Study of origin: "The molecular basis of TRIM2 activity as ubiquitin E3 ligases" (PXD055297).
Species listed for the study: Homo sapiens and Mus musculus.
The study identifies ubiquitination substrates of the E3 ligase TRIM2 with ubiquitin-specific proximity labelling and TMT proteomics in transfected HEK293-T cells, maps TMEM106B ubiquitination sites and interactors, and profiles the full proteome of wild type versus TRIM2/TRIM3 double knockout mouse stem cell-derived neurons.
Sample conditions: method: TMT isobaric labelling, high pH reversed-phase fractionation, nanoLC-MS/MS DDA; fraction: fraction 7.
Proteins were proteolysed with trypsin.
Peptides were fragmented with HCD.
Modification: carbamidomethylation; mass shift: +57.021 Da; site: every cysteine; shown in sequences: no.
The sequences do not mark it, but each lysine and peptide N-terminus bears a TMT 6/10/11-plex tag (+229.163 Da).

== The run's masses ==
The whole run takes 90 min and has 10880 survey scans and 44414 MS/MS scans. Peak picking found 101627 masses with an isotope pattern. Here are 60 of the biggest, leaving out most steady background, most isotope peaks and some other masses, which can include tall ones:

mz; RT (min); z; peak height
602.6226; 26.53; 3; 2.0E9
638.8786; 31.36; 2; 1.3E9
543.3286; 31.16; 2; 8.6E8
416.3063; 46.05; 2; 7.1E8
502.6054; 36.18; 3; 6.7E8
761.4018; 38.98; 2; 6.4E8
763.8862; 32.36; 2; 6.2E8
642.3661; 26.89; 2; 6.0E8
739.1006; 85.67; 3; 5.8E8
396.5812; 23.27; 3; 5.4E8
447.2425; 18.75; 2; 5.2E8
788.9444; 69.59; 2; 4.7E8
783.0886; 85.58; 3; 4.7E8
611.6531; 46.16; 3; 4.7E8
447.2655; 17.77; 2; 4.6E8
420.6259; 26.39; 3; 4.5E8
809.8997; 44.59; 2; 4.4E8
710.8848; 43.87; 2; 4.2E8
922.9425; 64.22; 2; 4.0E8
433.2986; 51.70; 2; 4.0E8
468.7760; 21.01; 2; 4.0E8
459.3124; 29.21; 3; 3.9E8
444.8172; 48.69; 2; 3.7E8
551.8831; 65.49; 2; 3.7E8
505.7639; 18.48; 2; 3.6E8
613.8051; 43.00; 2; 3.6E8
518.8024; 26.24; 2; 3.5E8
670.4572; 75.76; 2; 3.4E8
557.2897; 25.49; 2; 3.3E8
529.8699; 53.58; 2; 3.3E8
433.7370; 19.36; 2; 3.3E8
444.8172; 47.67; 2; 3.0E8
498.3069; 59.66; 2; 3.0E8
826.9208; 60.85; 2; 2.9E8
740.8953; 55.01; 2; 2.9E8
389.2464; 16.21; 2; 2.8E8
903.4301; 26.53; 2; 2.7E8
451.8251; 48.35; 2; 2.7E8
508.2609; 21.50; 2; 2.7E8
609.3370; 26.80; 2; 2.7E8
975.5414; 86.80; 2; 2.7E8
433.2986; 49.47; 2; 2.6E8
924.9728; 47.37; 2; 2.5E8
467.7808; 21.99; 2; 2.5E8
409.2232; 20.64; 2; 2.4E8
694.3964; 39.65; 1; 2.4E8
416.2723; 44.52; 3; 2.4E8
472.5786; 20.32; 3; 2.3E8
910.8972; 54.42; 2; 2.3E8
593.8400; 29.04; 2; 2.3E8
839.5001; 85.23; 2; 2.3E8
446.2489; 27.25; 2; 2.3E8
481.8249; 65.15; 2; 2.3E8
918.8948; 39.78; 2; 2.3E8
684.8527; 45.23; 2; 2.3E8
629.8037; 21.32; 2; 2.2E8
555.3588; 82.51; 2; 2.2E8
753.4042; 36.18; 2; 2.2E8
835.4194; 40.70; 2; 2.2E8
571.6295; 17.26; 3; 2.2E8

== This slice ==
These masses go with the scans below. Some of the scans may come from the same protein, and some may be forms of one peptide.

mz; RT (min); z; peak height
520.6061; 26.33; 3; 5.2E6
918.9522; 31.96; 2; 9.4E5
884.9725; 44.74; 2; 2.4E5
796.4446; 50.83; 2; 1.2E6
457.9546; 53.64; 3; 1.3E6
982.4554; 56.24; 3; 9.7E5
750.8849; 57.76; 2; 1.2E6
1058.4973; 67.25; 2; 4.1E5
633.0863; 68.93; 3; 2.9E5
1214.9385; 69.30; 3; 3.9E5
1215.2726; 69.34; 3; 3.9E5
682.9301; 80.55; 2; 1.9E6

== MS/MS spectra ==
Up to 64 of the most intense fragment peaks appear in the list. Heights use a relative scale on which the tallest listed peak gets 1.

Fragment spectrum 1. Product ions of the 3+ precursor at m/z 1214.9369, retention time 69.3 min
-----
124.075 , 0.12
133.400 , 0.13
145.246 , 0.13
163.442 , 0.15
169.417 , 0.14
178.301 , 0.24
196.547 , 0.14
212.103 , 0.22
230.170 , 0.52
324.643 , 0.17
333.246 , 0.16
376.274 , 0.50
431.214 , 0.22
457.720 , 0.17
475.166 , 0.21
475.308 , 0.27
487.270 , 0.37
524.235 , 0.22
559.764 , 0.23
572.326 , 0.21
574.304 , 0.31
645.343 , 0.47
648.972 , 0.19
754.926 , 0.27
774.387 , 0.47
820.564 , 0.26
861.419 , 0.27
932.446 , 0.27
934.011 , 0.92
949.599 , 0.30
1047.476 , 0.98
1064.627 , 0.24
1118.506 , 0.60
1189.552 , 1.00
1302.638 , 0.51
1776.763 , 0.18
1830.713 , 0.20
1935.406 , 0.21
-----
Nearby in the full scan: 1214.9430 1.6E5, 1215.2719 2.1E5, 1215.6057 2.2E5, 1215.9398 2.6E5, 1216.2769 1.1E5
Leading candidate: GAESAESADAAIMNNDPNFTETIDESKK
Confidence in the match: high
Source protein: Contactin-associated protein-like 2 (Cntnap2, Q9CPW0)
Identified fragments: int PN 212.103, cleaved tag 230.170, y_1 376.274, y_4 2+ 475.308, b_3 487.270, b_4 574.304, b_5 645.343, y_9 2+ 754.926, b_6 774.387, y_3 820.564, b_7 861.419, b_8 932.446, y_12 2+ 934.011, y_4 949.599, b_9 1047.476, y_5 1064.627, b_10 1118.506, b_11 1189.552, b_12 1302.638, b_16 1776.763

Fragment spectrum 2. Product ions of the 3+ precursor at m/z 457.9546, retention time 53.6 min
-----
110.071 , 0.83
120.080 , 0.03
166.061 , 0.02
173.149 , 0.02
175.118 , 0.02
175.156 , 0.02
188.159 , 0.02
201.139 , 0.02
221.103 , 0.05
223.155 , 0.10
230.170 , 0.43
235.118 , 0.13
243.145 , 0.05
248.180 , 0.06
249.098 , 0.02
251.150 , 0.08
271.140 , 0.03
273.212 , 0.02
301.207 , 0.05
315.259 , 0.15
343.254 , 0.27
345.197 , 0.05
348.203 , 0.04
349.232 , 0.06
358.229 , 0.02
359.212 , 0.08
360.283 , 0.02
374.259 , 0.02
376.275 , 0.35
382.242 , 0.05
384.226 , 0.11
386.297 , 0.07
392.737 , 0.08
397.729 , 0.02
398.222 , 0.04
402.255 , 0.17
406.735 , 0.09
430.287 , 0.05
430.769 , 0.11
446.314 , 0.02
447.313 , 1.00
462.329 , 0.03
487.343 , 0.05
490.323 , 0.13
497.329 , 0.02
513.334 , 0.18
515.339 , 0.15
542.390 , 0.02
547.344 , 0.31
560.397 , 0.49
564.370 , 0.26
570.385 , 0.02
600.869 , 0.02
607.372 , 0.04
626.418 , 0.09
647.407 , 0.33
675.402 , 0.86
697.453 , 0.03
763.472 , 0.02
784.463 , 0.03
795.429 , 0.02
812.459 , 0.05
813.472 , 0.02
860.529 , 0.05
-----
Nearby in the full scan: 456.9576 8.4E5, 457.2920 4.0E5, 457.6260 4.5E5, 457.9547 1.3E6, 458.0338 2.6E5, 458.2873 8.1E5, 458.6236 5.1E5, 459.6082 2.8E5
Leading candidate: LFGQHLAK
Confidence in the match: high
Source protein: Torsin-1A (Tor1a, Q9ER39)
Identified fragments: imm H 110.071, imm F 120.080, int HL-CO 223.155, cleaved tag 230.170, int HL 251.150, a_1 315.259, b_1 343.254, y_4 2+ 349.232, y_1 376.275, b_5-H2O 2+ 397.729, b_5-NH3 2+ 398.222, b_5 2+ 406.735, y_2-NH3 430.287, y_2 447.313, a_2 462.329, b_2 490.323, y_3-H2O 542.390, b_3 547.344, y_3 560.397, a_4 647.407, b_4 675.402, y_4 697.453, a_5 784.463, b_5-NH3 795.429, b_5 812.459

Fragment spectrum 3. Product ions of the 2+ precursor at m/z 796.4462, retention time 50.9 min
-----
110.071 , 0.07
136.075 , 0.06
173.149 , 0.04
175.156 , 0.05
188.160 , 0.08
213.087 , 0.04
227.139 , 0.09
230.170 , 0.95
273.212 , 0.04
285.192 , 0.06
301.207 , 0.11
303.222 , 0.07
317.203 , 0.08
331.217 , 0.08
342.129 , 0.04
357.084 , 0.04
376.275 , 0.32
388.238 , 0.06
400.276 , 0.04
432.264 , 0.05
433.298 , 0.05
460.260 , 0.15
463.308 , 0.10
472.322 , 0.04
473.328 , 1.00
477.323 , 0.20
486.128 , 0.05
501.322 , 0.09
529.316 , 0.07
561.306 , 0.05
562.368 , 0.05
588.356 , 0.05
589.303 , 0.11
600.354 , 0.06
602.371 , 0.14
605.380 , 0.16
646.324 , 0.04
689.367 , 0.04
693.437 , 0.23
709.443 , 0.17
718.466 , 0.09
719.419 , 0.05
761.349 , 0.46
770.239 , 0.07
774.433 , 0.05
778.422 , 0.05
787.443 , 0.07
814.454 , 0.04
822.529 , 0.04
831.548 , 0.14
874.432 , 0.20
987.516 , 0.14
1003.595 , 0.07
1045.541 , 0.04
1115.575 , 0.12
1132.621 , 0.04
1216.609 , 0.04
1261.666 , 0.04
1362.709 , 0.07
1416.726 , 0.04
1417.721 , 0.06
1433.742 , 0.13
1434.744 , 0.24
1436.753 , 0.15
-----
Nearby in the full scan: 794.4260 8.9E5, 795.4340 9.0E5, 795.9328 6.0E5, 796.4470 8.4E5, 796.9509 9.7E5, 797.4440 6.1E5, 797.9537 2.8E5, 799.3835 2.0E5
Leading candidate: TEEGDLLQTK
Confidence in the match: high
Source protein: Structural maintenance of chromosomes protein 2 (Smc2, Q8CG48)
Identified fragments: cleaved tag 230.170, a_1 303.222, b_1 331.217, y_1 376.275, a_2 432.264, b_2 460.260, y_2 477.323, a_3 561.306, y_3-NH3 588.356, b_3 589.303, y_3 605.380, b_4 646.324, y_4 718.466, b_5 761.349, prec-H2O 2+ 787.443, y_5 831.548, b_6 874.432, b_7 987.516, y_7 1003.595, b_8 1115.575

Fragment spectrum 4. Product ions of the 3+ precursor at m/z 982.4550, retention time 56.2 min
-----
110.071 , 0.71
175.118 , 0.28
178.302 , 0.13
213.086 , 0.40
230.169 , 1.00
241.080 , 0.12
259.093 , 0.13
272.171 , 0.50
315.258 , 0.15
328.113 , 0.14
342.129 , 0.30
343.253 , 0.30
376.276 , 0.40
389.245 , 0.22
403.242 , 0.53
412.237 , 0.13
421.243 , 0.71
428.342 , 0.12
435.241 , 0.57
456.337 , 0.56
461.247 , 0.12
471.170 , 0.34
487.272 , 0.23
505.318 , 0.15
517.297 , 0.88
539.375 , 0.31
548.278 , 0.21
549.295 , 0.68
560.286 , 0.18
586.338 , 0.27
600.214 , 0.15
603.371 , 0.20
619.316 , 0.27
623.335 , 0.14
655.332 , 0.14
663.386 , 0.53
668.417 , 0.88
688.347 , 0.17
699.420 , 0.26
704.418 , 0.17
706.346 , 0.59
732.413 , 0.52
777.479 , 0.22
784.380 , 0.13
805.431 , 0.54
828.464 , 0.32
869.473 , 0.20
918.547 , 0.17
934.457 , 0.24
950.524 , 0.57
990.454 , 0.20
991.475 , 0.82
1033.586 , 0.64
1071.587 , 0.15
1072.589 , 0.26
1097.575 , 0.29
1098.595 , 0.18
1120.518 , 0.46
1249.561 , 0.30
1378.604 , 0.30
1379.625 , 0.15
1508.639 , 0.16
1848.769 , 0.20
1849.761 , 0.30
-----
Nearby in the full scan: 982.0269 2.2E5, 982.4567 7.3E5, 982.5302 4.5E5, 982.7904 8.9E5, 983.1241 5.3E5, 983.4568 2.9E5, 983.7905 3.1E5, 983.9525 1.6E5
Leading candidate: LLM(ox)EHLDPDEEEEEGEVSASTNAR
Confidence in the match: high
Source protein: Nipped-B-like protein (Nipbl, Q6KCD5)
Identified fragments: imm H 110.071, y_1 175.118, int DP 213.086, cleaved tag 230.169, int EE-H2O 241.080, int EE 259.093, a_1 315.258, int DPD 328.113, int PDE 342.129, b_1 343.253, a_2 428.342, b_5 2+ 435.241, b_2 456.337, y_4 461.247, int PDEE 471.170, b_3-CH4SO 539.375, y_5 548.278, b_7 2+ 549.295, int PDEEE 600.214, b_3 603.371, y_6 619.316, b_9 2+ 655.332, b_4-CH4SO 668.417, a_4 704.418, y_7 706.346, b_4 732.413, b_11 2+ 784.380, b_5 869.473, y_9 934.457, y_10 991.475, b_7-CH4SO 1033.586, b_7 1097.575, y_11 1120.518, y_12 1249.561, y_13 1378.604, y_17 1848.769, y_17 M+1 1849.761

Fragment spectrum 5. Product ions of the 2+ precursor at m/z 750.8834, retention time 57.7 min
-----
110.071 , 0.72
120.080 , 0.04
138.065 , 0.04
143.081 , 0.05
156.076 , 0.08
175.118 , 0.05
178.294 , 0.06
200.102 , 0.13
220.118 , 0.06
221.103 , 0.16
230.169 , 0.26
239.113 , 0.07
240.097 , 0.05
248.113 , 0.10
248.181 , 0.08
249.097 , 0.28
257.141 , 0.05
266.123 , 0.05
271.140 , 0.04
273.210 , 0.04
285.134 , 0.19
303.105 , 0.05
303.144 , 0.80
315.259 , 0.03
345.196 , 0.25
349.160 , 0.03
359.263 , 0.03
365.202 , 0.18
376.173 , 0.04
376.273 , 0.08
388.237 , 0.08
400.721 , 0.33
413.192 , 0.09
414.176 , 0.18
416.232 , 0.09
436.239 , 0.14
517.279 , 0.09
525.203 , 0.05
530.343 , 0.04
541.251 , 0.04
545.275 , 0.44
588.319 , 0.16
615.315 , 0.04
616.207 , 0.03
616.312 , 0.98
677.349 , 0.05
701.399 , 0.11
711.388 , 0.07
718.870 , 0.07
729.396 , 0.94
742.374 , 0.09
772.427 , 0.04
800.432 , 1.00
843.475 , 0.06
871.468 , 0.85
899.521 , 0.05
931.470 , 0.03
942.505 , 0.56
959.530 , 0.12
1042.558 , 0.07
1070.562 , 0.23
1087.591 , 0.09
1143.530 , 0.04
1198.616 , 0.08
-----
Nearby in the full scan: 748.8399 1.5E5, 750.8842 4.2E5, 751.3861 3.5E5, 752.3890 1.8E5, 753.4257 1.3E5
Leading candidate: DAEALAAAQQHF
Confidence in the match: high
Source protein: Structural maintenance of chromosomes protein 2 (Smc2, Q8CG48)
Identified fragments: imm H 110.071, imm F 120.080, int AA 143.081, int AQ 200.102, cleaved tag 230.169, int QH 266.123, int AAQ 271.140, y_2-H2O 285.134, y_2 303.144, b_1 345.196, a_2 388.237, y_3-H2O 413.192, y_3-NH3 414.176, b_2 416.232, a_3 517.279, y_4-H2O 541.251, b_3 545.275, a_4 588.319, b_4 616.312, a_5 701.399, b_5-H2O 711.388, b_5 729.396, prec-NH3 2+ 742.374, b_6 800.432, a_7 843.475, b_7 871.468, b_8 942.505, b_9 1070.562, b_10 1198.616

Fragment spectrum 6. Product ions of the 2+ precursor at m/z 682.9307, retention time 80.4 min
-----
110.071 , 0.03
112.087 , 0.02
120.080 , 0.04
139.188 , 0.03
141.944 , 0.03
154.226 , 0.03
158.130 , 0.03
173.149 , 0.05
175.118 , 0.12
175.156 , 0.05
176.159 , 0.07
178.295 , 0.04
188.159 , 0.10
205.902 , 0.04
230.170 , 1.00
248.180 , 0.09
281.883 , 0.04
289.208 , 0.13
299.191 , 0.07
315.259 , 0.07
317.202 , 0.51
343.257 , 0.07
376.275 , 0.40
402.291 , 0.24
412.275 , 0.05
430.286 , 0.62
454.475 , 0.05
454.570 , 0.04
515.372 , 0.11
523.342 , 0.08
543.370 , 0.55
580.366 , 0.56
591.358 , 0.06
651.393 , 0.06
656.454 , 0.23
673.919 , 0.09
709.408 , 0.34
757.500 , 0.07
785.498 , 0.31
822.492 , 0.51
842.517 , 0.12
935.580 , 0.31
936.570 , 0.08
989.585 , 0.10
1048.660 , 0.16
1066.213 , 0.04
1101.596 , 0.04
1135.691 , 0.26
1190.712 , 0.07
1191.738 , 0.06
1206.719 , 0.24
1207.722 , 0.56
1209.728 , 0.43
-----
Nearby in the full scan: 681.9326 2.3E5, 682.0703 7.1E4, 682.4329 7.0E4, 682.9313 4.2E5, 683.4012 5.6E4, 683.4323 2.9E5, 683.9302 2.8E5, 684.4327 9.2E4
Leading candidate: SIILEGFK
Confidence in the match: high
Source protein: Structural maintenance of chromosomes protein 2 (Smc2, Q8CG48)
Identified fragments: imm F 120.080, cleaved tag 230.170, a_1 289.208, b_1 317.202, y_1 376.275, a_2 402.291, b_2-H2O 412.275, b_2 430.286, a_3 515.372, y_2 523.342, b_3 543.370, y_3 580.366, b_4 656.454, prec-H2O 2+ 673.919, y_4 709.408, a_5 757.500, b_5 785.498, y_5 822.492, b_6 842.517, y_6 935.580, b_7 989.585, y_7 1048.660

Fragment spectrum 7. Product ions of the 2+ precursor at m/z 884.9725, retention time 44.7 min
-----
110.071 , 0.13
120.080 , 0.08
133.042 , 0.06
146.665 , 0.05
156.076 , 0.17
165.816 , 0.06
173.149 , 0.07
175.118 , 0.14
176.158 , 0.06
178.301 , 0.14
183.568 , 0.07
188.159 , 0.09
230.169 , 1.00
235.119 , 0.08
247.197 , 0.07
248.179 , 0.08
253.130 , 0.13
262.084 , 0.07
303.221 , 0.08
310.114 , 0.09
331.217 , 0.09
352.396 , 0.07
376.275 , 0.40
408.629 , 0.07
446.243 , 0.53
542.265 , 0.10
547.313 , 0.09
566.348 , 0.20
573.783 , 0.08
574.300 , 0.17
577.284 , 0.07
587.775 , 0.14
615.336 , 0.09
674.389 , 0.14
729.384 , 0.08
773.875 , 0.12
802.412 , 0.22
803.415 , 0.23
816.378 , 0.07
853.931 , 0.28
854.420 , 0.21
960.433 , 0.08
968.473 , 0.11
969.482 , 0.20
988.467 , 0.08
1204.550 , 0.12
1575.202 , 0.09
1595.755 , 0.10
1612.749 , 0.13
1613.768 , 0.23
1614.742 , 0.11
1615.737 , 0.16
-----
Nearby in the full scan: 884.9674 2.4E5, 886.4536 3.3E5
Leading candidate: no peptide assigned

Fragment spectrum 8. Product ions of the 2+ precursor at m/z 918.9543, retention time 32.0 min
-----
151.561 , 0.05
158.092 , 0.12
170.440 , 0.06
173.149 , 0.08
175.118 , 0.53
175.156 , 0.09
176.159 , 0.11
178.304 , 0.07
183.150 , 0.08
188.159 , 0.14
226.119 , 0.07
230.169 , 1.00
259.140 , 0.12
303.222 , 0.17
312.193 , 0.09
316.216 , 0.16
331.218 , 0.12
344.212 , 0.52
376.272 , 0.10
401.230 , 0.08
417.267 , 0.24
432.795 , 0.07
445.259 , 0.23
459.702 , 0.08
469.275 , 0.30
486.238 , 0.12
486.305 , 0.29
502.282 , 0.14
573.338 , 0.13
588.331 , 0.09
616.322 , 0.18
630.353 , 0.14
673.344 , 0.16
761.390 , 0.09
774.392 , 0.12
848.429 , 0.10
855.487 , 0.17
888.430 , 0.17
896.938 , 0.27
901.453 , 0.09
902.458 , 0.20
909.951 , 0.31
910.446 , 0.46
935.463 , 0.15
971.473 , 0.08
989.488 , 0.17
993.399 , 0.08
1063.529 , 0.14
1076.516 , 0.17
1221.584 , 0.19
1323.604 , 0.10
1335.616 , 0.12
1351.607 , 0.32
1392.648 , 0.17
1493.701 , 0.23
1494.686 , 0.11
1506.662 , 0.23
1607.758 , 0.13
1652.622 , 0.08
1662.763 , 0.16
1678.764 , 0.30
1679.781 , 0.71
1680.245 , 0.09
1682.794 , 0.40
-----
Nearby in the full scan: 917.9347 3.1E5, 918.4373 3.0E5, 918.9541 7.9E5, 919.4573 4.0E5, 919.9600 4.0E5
Leading candidate: NTGNGTQSSMGSPLTR
Confidence in the match: high
Source protein: CLIP-associating protein 2 (Clasp2, Q8BRT1)
Identified fragments: y_1-NH3 158.092, y_1 175.118, cleaved tag 230.169, y_2-NH3 259.140, int PLT 312.193, a_1 316.216, b_1 344.212, a_2 417.267, b_2 445.259, y_4-NH3 469.275, y_4 486.305, b_3 502.282, y_5 573.338, a_4 588.331, b_4 616.322, y_6 630.353, b_5 673.344, y_7 761.390, b_6 774.392, y_8 848.429, b_7 902.458, prec-H2O 2+ 909.951, prec-NH3 2+ 910.446, y_9 935.463, b_8-H2O 971.473, b_8 989.488, y_10 1063.529, b_9 1076.516, y_12 1221.584, a_12 1323.604, y_13 1335.616, b_12 1351.607, y_14 1392.648, y_15 1493.701, b_15 1662.763

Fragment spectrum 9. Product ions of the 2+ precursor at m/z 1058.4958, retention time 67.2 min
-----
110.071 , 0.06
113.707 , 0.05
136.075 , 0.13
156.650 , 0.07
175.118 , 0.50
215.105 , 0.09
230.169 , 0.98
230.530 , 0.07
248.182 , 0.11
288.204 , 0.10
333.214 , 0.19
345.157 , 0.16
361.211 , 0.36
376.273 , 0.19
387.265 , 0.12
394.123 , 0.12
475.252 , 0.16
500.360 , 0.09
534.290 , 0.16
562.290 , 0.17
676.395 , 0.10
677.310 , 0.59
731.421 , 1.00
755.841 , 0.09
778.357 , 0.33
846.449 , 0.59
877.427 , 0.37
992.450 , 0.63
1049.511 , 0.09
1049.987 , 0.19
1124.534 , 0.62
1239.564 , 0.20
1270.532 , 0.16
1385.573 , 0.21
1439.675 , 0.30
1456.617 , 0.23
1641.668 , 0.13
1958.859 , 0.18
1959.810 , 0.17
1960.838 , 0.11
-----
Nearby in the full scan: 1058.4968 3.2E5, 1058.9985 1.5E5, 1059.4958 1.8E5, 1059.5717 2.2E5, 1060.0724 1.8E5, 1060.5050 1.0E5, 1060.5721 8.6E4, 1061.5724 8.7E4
Leading candidate: MNSDTVDYDDACLIVR
Confidence in the match: high
Source protein: Nipped-B-like protein (Nipbl, Q6KCD5)
Identified fragments: imm Y 136.075, y_1 175.118, cleaved tag 230.169, a_1 333.214, int ACL 345.157, b_1 361.211, y_3 387.265, int DYD 394.123, b_2 475.252, y_4 500.360, a_3 534.290, b_3 562.290, b_4 677.310, y_6 731.421, b_5 778.357, y_7 846.449, b_6 877.427, b_7 992.450, prec-NH3 2+ 1049.987, y_9 1124.534, y_10 1239.564, b_9 1270.532, b_10 1385.573, y_12 1439.675, b_11 1456.617

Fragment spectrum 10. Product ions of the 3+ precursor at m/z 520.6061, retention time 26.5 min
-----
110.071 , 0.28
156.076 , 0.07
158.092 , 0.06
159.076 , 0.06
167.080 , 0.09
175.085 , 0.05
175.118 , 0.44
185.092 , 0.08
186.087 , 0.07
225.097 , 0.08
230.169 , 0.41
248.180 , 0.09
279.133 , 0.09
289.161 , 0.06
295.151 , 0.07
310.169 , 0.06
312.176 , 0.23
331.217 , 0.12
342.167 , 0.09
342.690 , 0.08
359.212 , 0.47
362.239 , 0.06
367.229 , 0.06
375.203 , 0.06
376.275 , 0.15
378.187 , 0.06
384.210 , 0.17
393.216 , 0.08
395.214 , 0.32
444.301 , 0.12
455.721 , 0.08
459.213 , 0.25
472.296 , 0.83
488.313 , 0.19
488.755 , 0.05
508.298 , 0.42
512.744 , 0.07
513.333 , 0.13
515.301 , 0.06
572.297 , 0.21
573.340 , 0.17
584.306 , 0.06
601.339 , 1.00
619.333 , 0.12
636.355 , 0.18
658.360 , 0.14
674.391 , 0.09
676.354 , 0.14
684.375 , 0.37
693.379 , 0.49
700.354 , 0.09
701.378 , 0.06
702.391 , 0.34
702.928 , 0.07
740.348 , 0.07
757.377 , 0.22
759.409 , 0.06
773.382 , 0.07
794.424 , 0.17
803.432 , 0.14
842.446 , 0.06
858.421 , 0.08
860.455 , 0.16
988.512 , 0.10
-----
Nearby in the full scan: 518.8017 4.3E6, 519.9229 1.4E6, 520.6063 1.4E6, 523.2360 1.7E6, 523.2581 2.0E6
Leading candidate: ELETTGQIM(ox)HR
Confidence in the match: low
Alternative assignments: EIETTGQIM(ox)HR (low)
Leucine and isoleucine cannot be told apart here.
Source protein: Nipped-B-like protein (Nipbl, Q6KCD5)
Identified fragments for the leading candidate: imm H 110.071, y_1-NH3 158.092, int TG 159.076, y_1 175.118, int GQ 186.087, cleaved tag 230.169, y_2-NH3 295.151, y_2 312.176, a_1 331.217, y_5-NH3 2+ 342.167, b_1 359.212, y_3-CH4SO 395.214, a_2 444.301, y_3 459.213, b_2 472.296, y_4-CH4SO 508.298, y_4 572.297, a_3 573.340, b_3 601.339, y_5-CH4SO 636.355, a_4 674.391, b_4-H2O 684.375, y_6-CH4SO 693.379, y_5 700.354, b_4 702.391, y_6-NH3 740.348, y_6 757.377, y_7-CH4SO 794.424, b_5 803.432, b_6-H2O 842.446, y_7 858.421, b_6 860.455, b_7 988.512

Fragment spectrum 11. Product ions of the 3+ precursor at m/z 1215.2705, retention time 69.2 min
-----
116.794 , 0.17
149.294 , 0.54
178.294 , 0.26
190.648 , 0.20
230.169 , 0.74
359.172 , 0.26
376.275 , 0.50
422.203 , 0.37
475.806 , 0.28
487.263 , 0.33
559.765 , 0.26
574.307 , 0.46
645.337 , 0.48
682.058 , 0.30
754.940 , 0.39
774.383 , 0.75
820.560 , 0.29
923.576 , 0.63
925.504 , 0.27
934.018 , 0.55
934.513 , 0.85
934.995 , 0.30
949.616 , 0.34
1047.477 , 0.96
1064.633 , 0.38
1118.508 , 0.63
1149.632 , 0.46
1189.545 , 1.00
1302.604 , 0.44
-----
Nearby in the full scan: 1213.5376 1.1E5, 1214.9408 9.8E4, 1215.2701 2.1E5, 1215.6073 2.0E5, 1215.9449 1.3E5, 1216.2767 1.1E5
Leading candidate: GAESAESADAAIMNNDPNFTETIDESKK isolated at M+1
Confidence in the match: medium
Alternative assignments: GAESAESADAAIMN(deam)NDPNFTETIDESKK (very low); GAESAESADAAIMNN(deam)DPNFTETIDESKK (very low)
The extra dalton could be deamidation or an isotope peak.
Source protein: Contactin-associated protein-like 2 (Cntnap2, Q9CPW0)
Identified fragments for the leading candidate: cleaved tag 230.169, int IMN 359.172, y_1 376.275, b_3 487.263, b_4 574.307, b_5 645.337, y_9 2+ 754.940, b_6 774.383, y_3 820.560, y_12-NH3 2+ 925.504, y_12 2+ 934.018, y_12 2+ M+1 934.513, y_4 949.616, b_9 1047.477, y_5 1064.633, b_10 1118.508, b_11 1189.545

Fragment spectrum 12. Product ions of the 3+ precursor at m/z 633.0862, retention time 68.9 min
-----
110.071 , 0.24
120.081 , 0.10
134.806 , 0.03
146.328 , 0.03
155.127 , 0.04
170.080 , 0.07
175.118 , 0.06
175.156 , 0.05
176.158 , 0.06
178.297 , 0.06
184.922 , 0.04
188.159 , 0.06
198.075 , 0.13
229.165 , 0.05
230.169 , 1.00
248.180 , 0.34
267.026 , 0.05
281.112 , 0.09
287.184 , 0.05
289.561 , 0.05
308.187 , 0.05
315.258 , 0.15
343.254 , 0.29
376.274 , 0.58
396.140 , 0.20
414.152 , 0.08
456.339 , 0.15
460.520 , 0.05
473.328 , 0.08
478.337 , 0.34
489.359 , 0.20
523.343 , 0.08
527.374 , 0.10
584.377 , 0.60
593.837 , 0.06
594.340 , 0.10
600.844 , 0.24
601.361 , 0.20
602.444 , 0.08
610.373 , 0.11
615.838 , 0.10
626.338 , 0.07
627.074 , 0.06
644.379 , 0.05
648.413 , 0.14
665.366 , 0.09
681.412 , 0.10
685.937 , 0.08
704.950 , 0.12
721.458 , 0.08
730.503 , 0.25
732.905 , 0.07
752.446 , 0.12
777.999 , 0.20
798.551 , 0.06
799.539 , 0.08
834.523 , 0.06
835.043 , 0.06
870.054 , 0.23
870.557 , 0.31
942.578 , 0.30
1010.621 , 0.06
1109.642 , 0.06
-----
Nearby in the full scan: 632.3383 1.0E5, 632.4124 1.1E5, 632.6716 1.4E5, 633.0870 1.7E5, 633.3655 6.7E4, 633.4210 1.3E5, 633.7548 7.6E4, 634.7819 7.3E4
Leading candidate: LIAAKPDQLIK
Confidence in the match: high
Source protein: Zinc finger protein 518B (Znf518b, B2RRE4)
Identified fragments: cleaved tag 230.169, a_1 315.258, b_1 343.254, y_1 376.274, b_2 456.339, b_5 2+ 478.337, y_2 489.359, b_3 527.374, b_7 2+ 584.377, y_3 602.444, prec-H2O 3+ 627.074, b_8 2+ 648.413, y_8 2+ 685.937, b_9 2+ 704.950, y_9 2+ 721.458, y_4 730.503, y_10 2+ 777.999, y_6 942.578

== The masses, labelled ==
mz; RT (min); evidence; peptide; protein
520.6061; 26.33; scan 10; ELETTGQIM(ox)HR (I or L uncertain); Nipbl
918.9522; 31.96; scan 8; NTGNGTQSSMGSPLTR; Clasp2
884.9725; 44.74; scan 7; not assigned; -
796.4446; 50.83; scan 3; TEEGDLLQTK; Smc2
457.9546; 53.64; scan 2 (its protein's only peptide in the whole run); LFGQHLAK; Tor1a (rests on one peptide)
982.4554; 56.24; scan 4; LLM(ox)EHLDPDEEEEEGEVSASTNAR; Nipbl
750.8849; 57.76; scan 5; DAEALAAAQQHF; Smc2
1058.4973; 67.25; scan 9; MNSDTVDYDDACLIVR; Nipbl
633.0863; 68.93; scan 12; LIAAKPDQLIK; Znf518b
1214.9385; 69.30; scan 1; GAESAESADAAIMNNDPNFTETIDESKK; Cntnap2
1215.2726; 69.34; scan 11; GAESAESADAAIMNNDPNFTETIDESKK isolated at M+1 (uncertain); Cntnap2
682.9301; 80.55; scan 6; SIILEGFK; Smc2

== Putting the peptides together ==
- Scans 3, 5 and 6: 3 peptides of Structural maintenance of chromosomes protein 2 (Smc2, Q8CG48). These scans cover residues 5-12, 369-380 and 723-732 of its 1191 residues.
- Scans 4, 9 and 10: 3 peptides of Nipped-B-like protein (Nipbl, Q6KCD5). These scans cover residues 1703-1713, 1737-1752 and 2617-2640 of its 2798 residues.